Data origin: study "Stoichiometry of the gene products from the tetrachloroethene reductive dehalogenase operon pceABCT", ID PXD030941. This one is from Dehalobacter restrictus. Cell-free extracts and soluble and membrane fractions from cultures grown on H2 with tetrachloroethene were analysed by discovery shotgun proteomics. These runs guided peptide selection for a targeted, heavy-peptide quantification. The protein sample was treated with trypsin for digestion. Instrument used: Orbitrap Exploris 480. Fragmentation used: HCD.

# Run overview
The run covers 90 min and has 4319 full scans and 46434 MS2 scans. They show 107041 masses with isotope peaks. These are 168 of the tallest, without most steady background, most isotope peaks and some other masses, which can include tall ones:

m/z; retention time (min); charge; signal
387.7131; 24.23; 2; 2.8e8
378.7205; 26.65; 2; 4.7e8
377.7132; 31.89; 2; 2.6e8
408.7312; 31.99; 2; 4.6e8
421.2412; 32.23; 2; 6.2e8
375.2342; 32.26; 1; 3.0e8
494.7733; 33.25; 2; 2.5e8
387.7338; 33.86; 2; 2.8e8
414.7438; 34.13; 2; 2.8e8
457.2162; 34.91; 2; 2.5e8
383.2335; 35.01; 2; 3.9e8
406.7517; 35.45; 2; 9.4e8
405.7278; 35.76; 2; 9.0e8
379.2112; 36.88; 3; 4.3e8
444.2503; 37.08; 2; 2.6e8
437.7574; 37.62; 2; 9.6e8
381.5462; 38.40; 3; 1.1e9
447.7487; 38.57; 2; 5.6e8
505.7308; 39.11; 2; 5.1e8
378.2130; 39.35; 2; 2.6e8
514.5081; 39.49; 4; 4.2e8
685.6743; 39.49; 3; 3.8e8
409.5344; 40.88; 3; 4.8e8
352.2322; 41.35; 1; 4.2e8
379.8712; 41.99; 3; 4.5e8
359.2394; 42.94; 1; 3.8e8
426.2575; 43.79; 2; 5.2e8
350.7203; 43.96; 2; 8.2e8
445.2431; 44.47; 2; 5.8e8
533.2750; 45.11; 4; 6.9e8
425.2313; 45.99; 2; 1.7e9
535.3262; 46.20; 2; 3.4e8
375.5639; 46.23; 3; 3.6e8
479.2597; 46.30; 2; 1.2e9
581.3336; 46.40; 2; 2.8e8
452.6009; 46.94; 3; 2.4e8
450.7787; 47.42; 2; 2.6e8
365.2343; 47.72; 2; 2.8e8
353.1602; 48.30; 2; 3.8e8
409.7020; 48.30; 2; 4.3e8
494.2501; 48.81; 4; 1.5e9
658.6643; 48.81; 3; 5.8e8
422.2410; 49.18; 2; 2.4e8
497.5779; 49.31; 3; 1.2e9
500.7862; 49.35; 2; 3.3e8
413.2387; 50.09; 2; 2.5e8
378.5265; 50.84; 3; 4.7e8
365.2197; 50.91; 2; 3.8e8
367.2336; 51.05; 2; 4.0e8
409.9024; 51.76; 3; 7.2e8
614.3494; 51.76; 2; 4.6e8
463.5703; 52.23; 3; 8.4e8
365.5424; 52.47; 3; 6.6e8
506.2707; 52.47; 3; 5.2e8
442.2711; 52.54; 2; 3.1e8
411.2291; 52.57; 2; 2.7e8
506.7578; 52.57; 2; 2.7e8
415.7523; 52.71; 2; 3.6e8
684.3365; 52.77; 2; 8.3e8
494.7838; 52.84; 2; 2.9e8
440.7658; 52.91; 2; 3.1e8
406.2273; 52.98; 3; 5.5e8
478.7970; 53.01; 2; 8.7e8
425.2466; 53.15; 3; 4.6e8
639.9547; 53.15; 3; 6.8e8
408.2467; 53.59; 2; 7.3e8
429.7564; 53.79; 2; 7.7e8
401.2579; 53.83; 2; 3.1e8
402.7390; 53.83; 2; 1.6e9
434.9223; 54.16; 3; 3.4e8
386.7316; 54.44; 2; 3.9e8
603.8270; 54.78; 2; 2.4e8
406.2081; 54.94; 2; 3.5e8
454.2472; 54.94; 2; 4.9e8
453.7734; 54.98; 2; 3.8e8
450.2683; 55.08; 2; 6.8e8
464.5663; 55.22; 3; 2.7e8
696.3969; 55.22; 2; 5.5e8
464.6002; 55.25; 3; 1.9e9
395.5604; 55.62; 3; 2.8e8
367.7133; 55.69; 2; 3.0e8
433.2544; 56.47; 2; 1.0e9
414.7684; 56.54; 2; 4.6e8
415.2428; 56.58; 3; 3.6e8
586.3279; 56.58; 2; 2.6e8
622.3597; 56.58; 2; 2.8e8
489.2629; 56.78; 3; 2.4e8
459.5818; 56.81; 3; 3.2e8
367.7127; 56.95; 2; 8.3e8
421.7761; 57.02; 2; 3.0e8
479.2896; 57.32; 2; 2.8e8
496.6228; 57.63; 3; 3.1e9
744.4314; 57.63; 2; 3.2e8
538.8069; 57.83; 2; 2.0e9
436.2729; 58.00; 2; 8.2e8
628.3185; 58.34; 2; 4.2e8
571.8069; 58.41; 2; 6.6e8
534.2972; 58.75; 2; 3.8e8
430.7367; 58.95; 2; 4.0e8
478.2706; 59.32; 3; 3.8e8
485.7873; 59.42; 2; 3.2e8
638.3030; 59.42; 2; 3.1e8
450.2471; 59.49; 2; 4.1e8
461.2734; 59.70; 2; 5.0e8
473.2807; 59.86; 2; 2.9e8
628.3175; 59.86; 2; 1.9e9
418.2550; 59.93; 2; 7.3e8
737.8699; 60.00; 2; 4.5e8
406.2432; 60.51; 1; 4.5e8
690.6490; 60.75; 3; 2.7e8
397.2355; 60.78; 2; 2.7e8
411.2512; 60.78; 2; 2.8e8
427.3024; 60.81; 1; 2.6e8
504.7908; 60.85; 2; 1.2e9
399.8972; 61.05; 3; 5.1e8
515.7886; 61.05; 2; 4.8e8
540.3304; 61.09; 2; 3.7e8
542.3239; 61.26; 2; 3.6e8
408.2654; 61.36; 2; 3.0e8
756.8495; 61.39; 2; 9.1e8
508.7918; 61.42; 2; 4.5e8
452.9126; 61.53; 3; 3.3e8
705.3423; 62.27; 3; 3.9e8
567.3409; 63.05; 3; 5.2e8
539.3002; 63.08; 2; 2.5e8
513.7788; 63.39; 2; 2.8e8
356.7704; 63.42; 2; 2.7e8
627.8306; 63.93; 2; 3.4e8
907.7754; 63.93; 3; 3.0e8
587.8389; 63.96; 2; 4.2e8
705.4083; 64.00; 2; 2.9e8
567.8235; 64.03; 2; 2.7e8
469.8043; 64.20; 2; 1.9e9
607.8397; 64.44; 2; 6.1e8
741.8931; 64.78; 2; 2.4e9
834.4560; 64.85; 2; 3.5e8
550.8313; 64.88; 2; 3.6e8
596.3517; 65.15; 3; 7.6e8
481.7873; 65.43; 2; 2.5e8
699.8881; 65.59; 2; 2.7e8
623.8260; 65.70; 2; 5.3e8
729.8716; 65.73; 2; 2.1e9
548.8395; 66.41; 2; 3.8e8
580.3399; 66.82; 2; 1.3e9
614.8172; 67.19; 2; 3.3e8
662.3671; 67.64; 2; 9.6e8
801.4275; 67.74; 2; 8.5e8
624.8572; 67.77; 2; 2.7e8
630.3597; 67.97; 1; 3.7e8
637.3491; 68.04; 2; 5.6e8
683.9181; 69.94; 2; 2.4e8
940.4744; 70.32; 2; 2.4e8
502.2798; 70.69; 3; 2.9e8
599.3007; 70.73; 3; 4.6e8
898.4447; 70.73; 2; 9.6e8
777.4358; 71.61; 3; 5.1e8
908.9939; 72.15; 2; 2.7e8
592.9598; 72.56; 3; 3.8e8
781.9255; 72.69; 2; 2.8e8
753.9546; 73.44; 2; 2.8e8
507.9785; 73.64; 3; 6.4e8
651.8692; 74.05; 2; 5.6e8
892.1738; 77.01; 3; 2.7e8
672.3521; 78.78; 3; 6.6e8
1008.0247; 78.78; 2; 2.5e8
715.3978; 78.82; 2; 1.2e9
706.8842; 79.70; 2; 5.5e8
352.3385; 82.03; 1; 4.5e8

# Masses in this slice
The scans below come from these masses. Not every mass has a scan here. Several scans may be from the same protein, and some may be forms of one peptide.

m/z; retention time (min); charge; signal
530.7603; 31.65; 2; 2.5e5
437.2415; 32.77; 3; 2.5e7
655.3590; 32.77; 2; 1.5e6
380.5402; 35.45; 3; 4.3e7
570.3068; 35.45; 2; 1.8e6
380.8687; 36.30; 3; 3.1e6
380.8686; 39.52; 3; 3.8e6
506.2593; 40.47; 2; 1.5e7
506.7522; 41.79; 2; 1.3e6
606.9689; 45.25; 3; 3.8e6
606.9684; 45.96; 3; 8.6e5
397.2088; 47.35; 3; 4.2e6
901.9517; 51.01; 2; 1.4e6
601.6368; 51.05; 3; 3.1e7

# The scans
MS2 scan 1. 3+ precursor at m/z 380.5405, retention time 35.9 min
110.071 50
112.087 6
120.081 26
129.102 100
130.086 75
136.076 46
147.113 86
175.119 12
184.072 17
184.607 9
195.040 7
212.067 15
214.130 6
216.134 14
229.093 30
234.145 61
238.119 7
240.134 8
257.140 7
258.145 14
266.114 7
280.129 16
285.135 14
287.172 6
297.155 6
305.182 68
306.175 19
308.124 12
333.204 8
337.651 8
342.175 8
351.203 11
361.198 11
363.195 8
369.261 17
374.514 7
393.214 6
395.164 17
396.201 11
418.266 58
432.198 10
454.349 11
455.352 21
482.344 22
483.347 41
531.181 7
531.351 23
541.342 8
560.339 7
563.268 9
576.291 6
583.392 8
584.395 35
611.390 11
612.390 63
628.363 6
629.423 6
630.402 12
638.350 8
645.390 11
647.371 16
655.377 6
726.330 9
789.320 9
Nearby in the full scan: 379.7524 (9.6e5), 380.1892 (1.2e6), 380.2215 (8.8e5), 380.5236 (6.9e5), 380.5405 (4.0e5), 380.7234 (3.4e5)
Candidates, best first:
1. RGFTNNFRK - 60%
2. other - 40%
From: Large ribosomal subunit protein uL15 (rplO, A0A857DG21), if the peptide is right
Labelled peaks: y1 at 147.11 | b2 at 214.13 | b3 at 361.20 | b5 at 576.29 | y1-H2O at 129.10 | y1-NH3 at 130.09 | b5-NH3++ at 280.13 | a3 at 333.20 | imm. R-NH3 at 112.09 | imm. F at 120.08

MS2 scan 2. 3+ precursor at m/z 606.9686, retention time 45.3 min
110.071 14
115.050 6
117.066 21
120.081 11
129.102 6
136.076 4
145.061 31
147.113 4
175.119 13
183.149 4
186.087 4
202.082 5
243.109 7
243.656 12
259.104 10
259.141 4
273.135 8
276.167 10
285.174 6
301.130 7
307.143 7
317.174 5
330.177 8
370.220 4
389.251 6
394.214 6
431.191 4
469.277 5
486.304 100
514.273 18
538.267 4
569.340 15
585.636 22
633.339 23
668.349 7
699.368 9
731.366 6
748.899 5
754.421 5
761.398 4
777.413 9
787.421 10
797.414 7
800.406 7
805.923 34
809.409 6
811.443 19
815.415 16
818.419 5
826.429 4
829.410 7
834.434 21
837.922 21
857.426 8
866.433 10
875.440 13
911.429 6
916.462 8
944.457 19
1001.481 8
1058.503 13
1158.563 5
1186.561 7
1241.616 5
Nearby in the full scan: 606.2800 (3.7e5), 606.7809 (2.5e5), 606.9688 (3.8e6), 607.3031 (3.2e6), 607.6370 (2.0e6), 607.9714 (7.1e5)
Candidates, best first:
1. SGGGVRPGFEGGQM(+15.99)PITR - 99%
From: Large ribosomal subunit protein uL15 (rplO, A0A857DG21)
Labelled peaks: y1 at 175.12 | y2 at 276.17 | y3 at 389.25 | y4 at 486.30 | y4++ at 243.66 | y5 at 633.34 | y5++ at 317.17 | y6 at 761.40 | y7 at 818.42 | y8 at 875.44 | y13++ at 731.37 | y15++ at 809.41 | y16++ at 837.92 | y17++ at 866.43 | b2 at 145.06 | b3 at 202.08 | b4 at 259.10 | b6 at 514.27 | b8 at 668.35 | b9 at 815.42 | b10 at 944.46 | b11 at 1001.48 | b12 at 1058.50 | b13 at 1186.56 | y2-NH3 at 259.14 | y4-NH3 at 469.28 | y5-CH4SO at 569.34 | y5-CH4SO++ at 285.17 | y7-CH4SO at 754.42 | y7-H2O at 800.41 | y8-CH4SO at 811.44 | y8-H2O at 857.43 | y13-CH4SO++ at 699.37 | y15-CH4SO++ at 777.41 | y16-CH4SO++ at 805.92 | y16-NH3++ at 829.41 | y17-CH4SO++ at 834.43 | a2 at 117.07 | a9 at 787.42 | a10 at 916.46 | a13 at 1158.56 | p-CH4SO+++ at 585.64 | int(GG) at 115.05 | int(GQ) at 186.09 | int(GGQ) at 243.11 | int(GGVR) at 370.22 | int(PGFE) at 431.19 | imm. F at 120.08

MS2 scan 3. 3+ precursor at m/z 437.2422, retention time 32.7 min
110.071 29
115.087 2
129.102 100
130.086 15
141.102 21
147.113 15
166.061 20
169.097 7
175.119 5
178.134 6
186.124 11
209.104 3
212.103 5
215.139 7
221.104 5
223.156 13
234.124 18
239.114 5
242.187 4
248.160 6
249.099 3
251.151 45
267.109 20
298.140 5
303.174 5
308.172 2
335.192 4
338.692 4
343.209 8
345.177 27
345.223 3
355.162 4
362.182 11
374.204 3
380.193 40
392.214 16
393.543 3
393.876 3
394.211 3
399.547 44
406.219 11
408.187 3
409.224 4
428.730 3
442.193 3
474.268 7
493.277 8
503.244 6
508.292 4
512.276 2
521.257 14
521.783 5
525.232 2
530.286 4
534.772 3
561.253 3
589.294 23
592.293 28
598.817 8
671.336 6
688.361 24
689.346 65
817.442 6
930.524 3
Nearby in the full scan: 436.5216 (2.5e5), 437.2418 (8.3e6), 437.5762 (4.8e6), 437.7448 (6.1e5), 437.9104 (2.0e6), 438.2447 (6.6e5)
Candidates, best first:
1. LHELKPAEGSTK - 99%
From: Large ribosomal subunit protein uL15 (rplO, A0A857DG21)
Labelled peaks: y1 at 147.11 | y2 at 248.16 | y3 at 335.19 | y4 at 392.21 | y5 at 521.26 | y6 at 592.29 | y7 at 689.35 | y7++ at 345.18 | y8 at 817.44 | y8++ at 409.22 | y9 at 930.52 | y10++ at 530.29 | y11++ at 598.82 | y11+++ at 399.55 | b2 at 251.15 | b3 at 380.19 | b4 at 493.28 | y1-H2O at 129.10 | y1-NH3 at 130.09 | y4-H2O at 374.20 | y5-H2O at 503.24 | y7-H2O at 671.34 | b3-H2O at 362.18 | a2 at 223.16 | int(PA-CO) at 141.10 | int(PA) at 169.10 | int(HE-CO) at 239.11 | int(LK) at 242.19 | int(HE-H2O) at 249.10 | int(HE) at 267.11 | int(PAE) at 298.14 | int(PAEG) at 355.16 | int(PAEGS) at 442.19 | int(HELK) at 508.29 | imm. H at 110.07

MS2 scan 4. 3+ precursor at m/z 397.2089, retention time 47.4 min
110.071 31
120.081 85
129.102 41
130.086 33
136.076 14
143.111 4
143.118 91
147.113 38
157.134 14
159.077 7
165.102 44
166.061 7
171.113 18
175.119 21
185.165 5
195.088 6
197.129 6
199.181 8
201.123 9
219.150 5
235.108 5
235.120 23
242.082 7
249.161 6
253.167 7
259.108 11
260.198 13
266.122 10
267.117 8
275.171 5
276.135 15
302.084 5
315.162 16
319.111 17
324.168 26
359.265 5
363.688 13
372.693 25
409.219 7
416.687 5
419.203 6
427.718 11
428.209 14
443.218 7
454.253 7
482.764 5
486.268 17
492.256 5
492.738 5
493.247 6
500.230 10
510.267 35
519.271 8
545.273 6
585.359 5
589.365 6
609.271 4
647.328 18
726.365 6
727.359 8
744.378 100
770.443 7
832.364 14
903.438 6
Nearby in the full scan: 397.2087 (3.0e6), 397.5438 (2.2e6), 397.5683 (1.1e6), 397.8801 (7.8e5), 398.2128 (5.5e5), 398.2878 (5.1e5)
Candidates, best first:
1. AVFQPHTFSR - 99%
Labelled peaks: y1 at 175.12 | y3 at 409.22 | y4 at 510.27 | y5 at 647.33 | y5++ at 324.17 | y6 at 744.38 | y6++ at 372.69 | b2 at 171.11 | y4-H2O at 492.26 | y5-H2O++ at 315.16 | y6-H2O at 726.37 | y6-H2O++ at 363.69 | y7-H2O++ at 427.72 | y7-NH3++ at 428.21 | a2 at 143.12 | int(FS) at 235.11 | int(PH) at 235.12 | int(FQ) at 276.14 | imm. H at 110.07 | imm. F at 120.08

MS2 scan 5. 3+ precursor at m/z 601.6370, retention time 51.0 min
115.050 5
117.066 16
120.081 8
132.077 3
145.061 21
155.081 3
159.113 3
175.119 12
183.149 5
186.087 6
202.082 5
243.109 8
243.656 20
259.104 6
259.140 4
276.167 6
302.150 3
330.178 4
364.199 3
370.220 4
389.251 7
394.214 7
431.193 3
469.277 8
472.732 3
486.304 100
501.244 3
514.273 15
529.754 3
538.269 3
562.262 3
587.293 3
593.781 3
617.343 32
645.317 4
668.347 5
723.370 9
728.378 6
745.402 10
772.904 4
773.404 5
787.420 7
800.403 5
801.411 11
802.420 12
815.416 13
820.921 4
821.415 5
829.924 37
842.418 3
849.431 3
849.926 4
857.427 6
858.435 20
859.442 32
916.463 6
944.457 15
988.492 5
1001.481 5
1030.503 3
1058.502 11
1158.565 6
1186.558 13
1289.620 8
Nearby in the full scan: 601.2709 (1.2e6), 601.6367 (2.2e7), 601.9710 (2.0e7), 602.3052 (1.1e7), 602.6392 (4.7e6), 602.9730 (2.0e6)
Relative to scan 2, the neutral mass is about 15.99 Da lighter. The peaks in common include scan 2's b11, b12, b13, y1, y2, y3, y4 and y4++. Moved by the same mass, divided by the ion's charge: that scan's y5 to 617.34, y6 to 745.40, y7 to 802.42, y8 to 859.44, y13++ to 723.37.
Candidates, best first:
1. SGGGVRPGFEGGQMPITR - 99%
From: Large ribosomal subunit protein uL15 (rplO, A0A857DG21)
Labelled peaks: y1 at 175.12 | y2 at 276.17 | y3 at 389.25 | y4 at 486.30 | y4++ at 243.66 | y5 at 617.34 | y6 at 745.40 | y7 at 802.42 | y8 at 859.44 | y9 at 988.49 | y12 at 1289.62 | y12++ at 645.32 | y13++ at 723.37 | y14++ at 772.90 | y15++ at 801.41 | y16++ at 829.92 | y17++ at 858.44 | b2 at 145.06 | b3 at 202.08 | b4 at 259.10 | b6 at 514.27 | b8 at 668.35 | b9 at 815.42 | b10 at 944.46 | b10++ at 472.73 | b11 at 1001.48 | b11++ at 501.24 | b12 at 1058.50 | b12++ at 529.75 | b13 at 1186.56 | b13++ at 593.78 | y2-NH3 at 259.14 | y4-NH3 at 469.28 | y6-NH3 at 728.38 | y6-H2O++ at 364.20 | y8-NH3 at 842.42 | y16-H2O++ at 820.92 | y16-NH3++ at 821.42 | y17-H2O++ at 849.43 | y17-NH3++ at 849.93 | a2 at 117.07 | a9 at 787.42 | a10 at 916.46 | a12 at 1030.50 | a13 at 1158.57 | int(GG) at 115.05 | int(PG) at 155.08 | int(GQ) at 186.09 | int(GGQ) at 243.11 | int(PGF) at 302.15 | int(GGVR) at 370.22 | int(PGFE) at 431.19 | imm. F at 120.08 | y14++ isotope at 773.40

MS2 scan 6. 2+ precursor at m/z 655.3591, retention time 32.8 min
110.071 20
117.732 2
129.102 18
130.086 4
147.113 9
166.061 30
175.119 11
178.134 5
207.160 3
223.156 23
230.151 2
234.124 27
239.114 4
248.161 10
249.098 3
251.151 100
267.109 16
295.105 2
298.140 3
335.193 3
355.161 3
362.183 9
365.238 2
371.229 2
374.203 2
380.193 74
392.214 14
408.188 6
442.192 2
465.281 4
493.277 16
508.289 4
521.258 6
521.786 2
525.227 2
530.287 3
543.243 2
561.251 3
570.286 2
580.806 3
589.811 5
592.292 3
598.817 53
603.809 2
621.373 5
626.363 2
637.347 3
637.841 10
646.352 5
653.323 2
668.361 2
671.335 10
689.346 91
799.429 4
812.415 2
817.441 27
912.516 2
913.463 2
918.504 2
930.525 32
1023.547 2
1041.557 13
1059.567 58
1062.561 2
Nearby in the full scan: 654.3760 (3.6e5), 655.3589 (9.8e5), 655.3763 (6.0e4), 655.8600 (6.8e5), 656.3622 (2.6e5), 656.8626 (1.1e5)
Same neutral mass as scan 3, in a different charge state and at about the same time. Shared peaks include scan 3's y4, y5, y6, y7, y8, y9, y10++ and y11++.
Candidates, best first:
1. LHELKPAEGSTK - 99%
From: Large ribosomal subunit protein uL15 (rplO, A0A857DG21)
Labelled peaks: y1 at 147.11 | y2 at 248.16 | y3 at 335.19 | y4 at 392.21 | y5 at 521.26 | y6 at 592.29 | y7 at 689.35 | y8 at 817.44 | y9 at 930.53 | y10 at 1059.57 | y10++ at 530.29 | y11++ at 598.82 | b2 at 251.15 | b3 at 380.19 | b4 at 493.28 | b5 at 621.37 | b8 at 918.50 | b10 at 1062.56 | y1-H2O at 129.10 | y1-NH3 at 130.09 | y2-H2O at 230.15 | y4-H2O at 374.20 | y7-H2O at 671.34 | y8-H2O at 799.43 | y9-H2O at 912.52 | y10-H2O at 1041.56 | y11-H2O++ at 589.81 | b3-H2O at 362.18 | a2 at 223.16 | a4 at 465.28 | p-H2O++ at 646.35 | int(HE-CO) at 239.11 | int(HE-H2O) at 249.10 | int(HE) at 267.11 | int(PAE) at 298.14 | int(PAEG) at 355.16 | int(ELK) at 371.23 | int(PAEGS) at 442.19 | int(HELK) at 508.29 | int(PAEGST) at 543.24 | imm. H at 110.07

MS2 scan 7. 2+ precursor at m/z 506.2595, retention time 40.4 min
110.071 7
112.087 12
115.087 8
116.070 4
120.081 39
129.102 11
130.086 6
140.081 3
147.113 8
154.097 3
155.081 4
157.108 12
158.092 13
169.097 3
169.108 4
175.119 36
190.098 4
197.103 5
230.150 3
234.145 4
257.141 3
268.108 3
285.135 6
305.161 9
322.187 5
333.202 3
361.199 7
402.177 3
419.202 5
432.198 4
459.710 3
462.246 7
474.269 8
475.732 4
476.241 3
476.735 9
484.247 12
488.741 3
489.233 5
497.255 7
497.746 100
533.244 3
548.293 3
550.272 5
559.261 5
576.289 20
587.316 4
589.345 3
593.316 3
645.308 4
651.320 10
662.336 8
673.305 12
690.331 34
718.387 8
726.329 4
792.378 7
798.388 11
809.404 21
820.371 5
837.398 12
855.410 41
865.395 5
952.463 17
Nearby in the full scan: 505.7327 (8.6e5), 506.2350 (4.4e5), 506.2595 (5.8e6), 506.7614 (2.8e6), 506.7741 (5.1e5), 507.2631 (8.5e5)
Candidates, best first:
1. RGFTNNFR - 99%
From: Large ribosomal subunit protein uL15 (rplO, A0A857DG21)
Labelled peaks: y1 at 175.12 | y2 at 322.19 | y4 at 550.27 | y5 at 651.32 | y6 at 798.39 | y7 at 855.41 | b3 at 361.20 | b4 at 462.25 | b5 at 576.29 | b6 at 690.33 | b7 at 837.40 | b7++ at 419.20 | y1-H2O at 157.11 | y1-NH3 at 158.09 | y2-NH3 at 305.16 | y4-NH3 at 533.24 | b2-NH3 at 197.10 | b5-NH3 at 559.26 | b6-NH3 at 673.31 | b7-NH3 at 820.37 | a3 at 333.20 | a5 at 548.29 | a6 at 662.34 | a7 at 809.40 | p-H2O++ at 497.26 | p-NH3++ at 497.75 | imm. R-NH3 at 112.09 | imm. F at 120.08

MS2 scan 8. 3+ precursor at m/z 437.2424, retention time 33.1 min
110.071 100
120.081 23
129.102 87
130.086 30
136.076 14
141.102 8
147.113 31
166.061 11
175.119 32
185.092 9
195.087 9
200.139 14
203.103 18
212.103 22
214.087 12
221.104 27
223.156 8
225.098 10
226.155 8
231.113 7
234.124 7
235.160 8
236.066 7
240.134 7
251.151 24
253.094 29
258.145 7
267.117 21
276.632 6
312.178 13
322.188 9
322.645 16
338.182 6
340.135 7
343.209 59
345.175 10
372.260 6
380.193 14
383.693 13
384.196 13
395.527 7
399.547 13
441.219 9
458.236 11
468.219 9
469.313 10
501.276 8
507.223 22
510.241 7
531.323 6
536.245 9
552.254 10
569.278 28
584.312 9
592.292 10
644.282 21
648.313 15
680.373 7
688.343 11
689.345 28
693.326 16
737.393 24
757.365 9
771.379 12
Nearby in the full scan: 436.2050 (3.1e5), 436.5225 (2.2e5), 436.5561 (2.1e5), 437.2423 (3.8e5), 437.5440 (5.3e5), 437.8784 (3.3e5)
The same precursor as scan 3 and at about the same time. Shared peaks include that scan's b2, b3, y1, y6, y7, y7++ and y11+++.
Candidates, best first:
1. LHELKPAEGSTK - 90%
From: Large ribosomal subunit protein uL15 (rplO, A0A857DG21)
Labelled peaks: y1 at 147.11 | y6 at 592.29 | y7 at 689.35 | y7++ at 345.18 | y11+++ at 399.55 | b2 at 251.15 | b3 at 380.19 | y1-H2O at 129.10 | y1-NH3 at 130.09 | a2 at 223.16 | imm. H at 110.07

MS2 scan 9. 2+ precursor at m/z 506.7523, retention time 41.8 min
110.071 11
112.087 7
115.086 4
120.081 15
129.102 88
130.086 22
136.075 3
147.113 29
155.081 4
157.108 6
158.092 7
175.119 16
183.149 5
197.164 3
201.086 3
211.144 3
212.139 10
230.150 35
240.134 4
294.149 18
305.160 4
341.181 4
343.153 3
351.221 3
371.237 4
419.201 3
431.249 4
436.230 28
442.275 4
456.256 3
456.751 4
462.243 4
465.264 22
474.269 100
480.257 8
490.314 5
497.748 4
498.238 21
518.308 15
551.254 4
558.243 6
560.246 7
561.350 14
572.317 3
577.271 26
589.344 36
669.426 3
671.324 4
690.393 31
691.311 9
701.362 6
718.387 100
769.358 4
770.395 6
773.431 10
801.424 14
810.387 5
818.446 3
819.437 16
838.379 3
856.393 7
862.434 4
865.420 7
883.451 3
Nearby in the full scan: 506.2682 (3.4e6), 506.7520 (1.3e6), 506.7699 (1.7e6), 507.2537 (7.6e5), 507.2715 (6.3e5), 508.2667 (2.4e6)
Against scan 7, this peptide measures about 0.99 Da heavier. The peaks in common include that scan's b4 and y1. Shifted by that mass: scan 7's b5 to 577.27, b6 to 691.31, b7 to 838.38, y4 to 551.25, y7 to 856.39.
Candidates, best first:
1. RGFTN(+0.98)NFR - 99%
From: Large ribosomal subunit protein uL15 (rplO, A0A857DG21)
Labelled peaks: y1 at 175.12 | y3 at 436.23 | y4 at 551.25 | y7 at 856.39 | b4 at 462.24 | b5 at 577.27 | b6 at 691.31 | b7 at 838.38 | y1-H2O at 157.11 | y1-NH3 at 158.09 | y2-NH3 at 305.16 | y3-NH3 at 419.20 | b5-NH3 at 560.25 | a7 at 810.39 | p-H2O++ at 497.75 | p-NH3++ at 498.24 | imm. R-NH3 at 112.09 | imm. F at 120.08

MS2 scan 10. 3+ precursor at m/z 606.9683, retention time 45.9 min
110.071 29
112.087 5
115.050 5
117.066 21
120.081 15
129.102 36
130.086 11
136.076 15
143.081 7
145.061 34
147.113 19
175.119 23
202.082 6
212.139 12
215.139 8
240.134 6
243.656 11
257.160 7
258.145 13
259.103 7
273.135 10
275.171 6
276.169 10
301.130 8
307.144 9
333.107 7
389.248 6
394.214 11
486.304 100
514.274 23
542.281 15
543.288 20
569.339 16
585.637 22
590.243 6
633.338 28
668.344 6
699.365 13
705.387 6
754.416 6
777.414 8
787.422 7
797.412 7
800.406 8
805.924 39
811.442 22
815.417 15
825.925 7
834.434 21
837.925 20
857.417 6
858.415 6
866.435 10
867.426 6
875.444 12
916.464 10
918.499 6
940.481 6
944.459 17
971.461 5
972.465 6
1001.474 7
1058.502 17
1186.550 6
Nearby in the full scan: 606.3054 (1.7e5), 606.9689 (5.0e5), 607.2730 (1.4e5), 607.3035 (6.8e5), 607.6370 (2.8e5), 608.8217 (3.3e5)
The same precursor as scan 2. Recurring here: scan 2's y2, y3, y4, y4++, y5, y8, y16++ and y17++.
Candidates, best first:
1. SGGGVRPGFEGGQM(+15.99)PITR - 99%
From: Large ribosomal subunit protein uL15 (rplO, A0A857DG21)
Labelled peaks: y1 at 175.12 | y2 at 276.17 | y3 at 389.25 | y4 at 486.30 | y4++ at 243.66 | y5 at 633.34 | y8 at 875.44 | y16++ at 837.93 | y17++ at 866.44 | b2 at 145.06 | b3 at 202.08 | b4 at 259.10 | b6 at 514.27 | b8 at 668.34 | b9 at 815.42 | b10 at 944.46 | b11 at 1001.47 | b12 at 1058.50 | b13 at 1186.55 | y5-CH4SO at 569.34 | y7-CH4SO at 754.42 | y7-H2O at 800.41 | y8-CH4SO at 811.44 | y8-NH3 at 858.42 | y9-CH4SO at 940.48 | y16-CH4SO++ at 805.92 | y17-CH4SO++ at 834.43 | b9-H2O at 797.41 | a2 at 117.07 | a9 at 787.42 | a10 at 916.46 | p-CH4SO+++ at 585.64 | int(GG) at 115.05 | int(IT) at 215.14 | imm. R-NH3 at 112.09 | imm. F at 120.08

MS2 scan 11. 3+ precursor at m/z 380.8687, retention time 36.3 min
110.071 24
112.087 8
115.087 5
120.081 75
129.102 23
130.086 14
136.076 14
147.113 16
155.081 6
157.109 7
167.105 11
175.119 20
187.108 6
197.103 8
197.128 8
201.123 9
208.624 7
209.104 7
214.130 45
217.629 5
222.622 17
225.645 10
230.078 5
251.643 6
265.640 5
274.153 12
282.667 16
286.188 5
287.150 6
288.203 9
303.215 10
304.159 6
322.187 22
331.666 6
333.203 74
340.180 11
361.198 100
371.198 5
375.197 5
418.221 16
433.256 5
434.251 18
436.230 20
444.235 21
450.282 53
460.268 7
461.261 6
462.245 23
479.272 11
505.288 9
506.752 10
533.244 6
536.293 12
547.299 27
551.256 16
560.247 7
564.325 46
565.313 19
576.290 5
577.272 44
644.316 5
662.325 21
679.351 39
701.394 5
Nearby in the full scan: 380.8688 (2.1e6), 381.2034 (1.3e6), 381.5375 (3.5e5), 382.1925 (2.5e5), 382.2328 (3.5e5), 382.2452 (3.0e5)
Against scan 9, the neutral mass is about 128.09 Da heavier. The peaks in common include scan 9's b4 and b5. Shifted by that mass: scan 9's y1 to 303.22 (y2 here), y3 to 564.33 (y4 here), y4 to 679.35 (y5 here).
Candidates, best first:
1. RGFTN(+0.98)NFRK - 98%
From: Large ribosomal subunit protein uL15 (rplO, A0A857DG21)
Labelled peaks: y1 at 147.11 | y2 at 303.22 | y3 at 450.28 | y3++ at 225.65 | y4 at 564.33 | y4++ at 282.67 | y5 at 679.35 | y5++ at 340.18 | b2 at 214.13 | b3 at 361.20 | b4 at 462.25 | b5 at 577.27 | y1-H2O at 129.10 | y1-NH3 at 130.09 | y2-NH3 at 286.19 | y3-NH3 at 433.26 | y4-NH3 at 547.30 | y4-NH3++ at 274.15 | y5-NH3 at 662.33 | y5-NH3++ at 331.67 | b2-NH3 at 197.10 | b4-H2O at 444.24 | b4-H2O++ at 222.62 | b5-NH3 at 560.25 | a3 at 333.20 | a4 at 434.25 | p-NH3+++ at 375.20 | int(N(+0.98)N) at 230.08 | int(NFR) at 418.22 | int(N(+0.98)NFR) at 533.24 | imm. R-NH3 at 112.09 | imm. F at 120.08

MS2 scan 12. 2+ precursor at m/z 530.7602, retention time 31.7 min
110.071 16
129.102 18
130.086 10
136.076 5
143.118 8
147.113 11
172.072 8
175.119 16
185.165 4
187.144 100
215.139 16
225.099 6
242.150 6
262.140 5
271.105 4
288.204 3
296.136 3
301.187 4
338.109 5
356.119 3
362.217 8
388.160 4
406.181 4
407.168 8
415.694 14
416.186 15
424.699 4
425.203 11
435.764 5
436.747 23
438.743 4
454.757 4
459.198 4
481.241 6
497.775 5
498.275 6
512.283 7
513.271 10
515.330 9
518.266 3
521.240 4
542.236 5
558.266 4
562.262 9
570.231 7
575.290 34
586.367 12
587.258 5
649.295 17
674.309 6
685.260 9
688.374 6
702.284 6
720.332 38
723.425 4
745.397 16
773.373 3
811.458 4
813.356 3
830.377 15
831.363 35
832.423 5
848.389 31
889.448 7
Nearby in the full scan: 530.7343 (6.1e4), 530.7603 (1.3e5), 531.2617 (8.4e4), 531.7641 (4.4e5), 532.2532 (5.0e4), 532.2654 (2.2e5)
Candidates, best first:
1. GNGSGLGNTAGR - 90%
From: Large ribosomal subunit protein uL15 (rplO, A0A857DG21)
Labelled peaks: y1 at 175.12 | y5 at 518.27 | y6 at 575.29 | y7 at 688.37 | y8 at 745.40 | y9 at 832.42 | y10 at 889.45 | b2 at 172.07 | y6-NH3 at 558.27 | b5-NH3 at 356.12

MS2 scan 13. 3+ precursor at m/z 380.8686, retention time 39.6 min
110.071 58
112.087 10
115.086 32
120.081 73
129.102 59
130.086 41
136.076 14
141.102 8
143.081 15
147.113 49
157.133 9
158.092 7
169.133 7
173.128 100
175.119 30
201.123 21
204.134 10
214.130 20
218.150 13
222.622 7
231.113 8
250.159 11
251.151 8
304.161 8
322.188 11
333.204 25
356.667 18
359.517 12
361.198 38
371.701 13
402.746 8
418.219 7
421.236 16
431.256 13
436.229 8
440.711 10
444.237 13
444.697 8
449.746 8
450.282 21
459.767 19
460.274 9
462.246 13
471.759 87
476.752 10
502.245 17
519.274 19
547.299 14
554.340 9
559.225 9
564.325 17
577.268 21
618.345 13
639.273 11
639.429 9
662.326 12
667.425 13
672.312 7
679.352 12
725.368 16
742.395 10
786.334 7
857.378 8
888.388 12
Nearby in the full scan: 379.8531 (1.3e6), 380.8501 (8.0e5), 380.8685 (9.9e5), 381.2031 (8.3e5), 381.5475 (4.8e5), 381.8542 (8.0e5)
The same precursor as scan 11, but 3 min later. Shared peaks include scan 11's b2, b3, b4, b5, y1, y3, y4 and y5.
Candidates, best first:
1. RGFTN(+0.98)NFRK - 99%
From: Large ribosomal subunit protein uL15 (rplO, A0A857DG21)
Labelled peaks: y1 at 147.11 | y3 at 450.28 | y4 at 564.33 | y5 at 679.35 | b2 at 214.13 | b3 at 361.20 | b4 at 462.25 | b5 at 577.27 | y1-H2O at 129.10 | y1-NH3 at 130.09 | y4-NH3 at 547.30 | y5-NH3 at 662.33 | b4-H2O at 444.24 | b4-H2O++ at 222.62 | a3 at 333.20 | int(NFR) at 418.22 | imm. R-NH3 at 112.09 | imm. F at 120.08

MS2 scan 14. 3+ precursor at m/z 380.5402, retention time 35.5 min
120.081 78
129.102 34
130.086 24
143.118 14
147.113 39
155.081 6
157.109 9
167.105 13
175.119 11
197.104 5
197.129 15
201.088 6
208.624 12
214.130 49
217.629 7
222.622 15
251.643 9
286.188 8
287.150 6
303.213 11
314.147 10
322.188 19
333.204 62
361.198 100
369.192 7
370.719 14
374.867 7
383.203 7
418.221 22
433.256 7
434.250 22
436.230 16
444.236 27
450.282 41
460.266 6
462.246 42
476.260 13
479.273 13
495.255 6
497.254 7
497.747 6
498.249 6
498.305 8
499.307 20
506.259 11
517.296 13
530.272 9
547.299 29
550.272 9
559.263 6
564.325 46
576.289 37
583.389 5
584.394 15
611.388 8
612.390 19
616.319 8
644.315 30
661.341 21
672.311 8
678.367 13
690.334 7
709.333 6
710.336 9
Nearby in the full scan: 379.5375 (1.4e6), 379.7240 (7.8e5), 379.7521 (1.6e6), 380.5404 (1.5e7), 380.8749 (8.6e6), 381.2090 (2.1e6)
Compared with scan 13, this peptide measures about 0.99 Da lighter. Shared peaks include scan 13's b2, b3, b4, y1, y3 and y4. Moved by the same mass: scan 13's b5 to 576.29, y5 to 678.37.
Candidates, best first:
1. RGFTNNFRK - 99%
From: Large ribosomal subunit protein uL15 (rplO, A0A857DG21)
Labelled peaks: y1 at 147.11 | y2 at 303.21 | y3 at 450.28 | y4 at 564.33 | y5 at 678.37 | b2 at 214.13 | b3 at 361.20 | b4 at 462.25 | b5 at 576.29 | b6 at 690.33 | b8++ at 497.25 | y1-H2O at 129.10 | y1-NH3 at 130.09 | y2-NH3 at 286.19 | y3-NH3 at 433.26 | y4-NH3 at 547.30 | y5-NH3 at 661.34 | b2-NH3 at 197.10 | b4-H2O at 444.24 | b4-H2O++ at 222.62 | b5-NH3 at 559.26 | a3 at 333.20 | a4 at 434.25 | p-NH3+++ at 374.87 | int(NFR) at 418.22 | imm. F at 120.08

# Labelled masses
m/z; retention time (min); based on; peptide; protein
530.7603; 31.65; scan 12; GNGSGLGNTAGR; rplO
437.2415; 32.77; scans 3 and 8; LHELKPAEGSTK; rplO
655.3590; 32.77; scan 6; LHELKPAEGSTK; rplO
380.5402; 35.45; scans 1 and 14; RGFTNNFRK; rplO
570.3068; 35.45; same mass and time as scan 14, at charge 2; RGFTNNFRK; rplO
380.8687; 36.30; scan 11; RGFTN(+0.98)NFRK; rplO
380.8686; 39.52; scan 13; RGFTN(+0.98)NFRK; rplO
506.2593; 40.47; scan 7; RGFTNNFR; rplO
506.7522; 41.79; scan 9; RGFTN(+0.98)NFR; rplO
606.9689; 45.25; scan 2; SGGGVRPGFEGGQM(+15.99)PITR; rplO
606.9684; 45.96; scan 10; SGGGVRPGFEGGQM(+15.99)PITR; rplO
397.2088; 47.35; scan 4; AVFQPHTFSR; -
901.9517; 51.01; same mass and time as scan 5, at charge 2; SGGGVRPGFEGGQMPITR; rplO
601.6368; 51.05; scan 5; SGGGVRPGFEGGQMPITR; rplO

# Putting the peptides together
- Scans 2, 3, 5, 6, 7, 8, 9, 10, 11, 12, 13 and 14: 5 peptides of Large ribosomal subunit protein uL15 (rplO, A0A857DG21). These scans cover residues 3-14, 22-33, 42-59 and 64-72 of its 147 residues. Scan 1 may belong here too.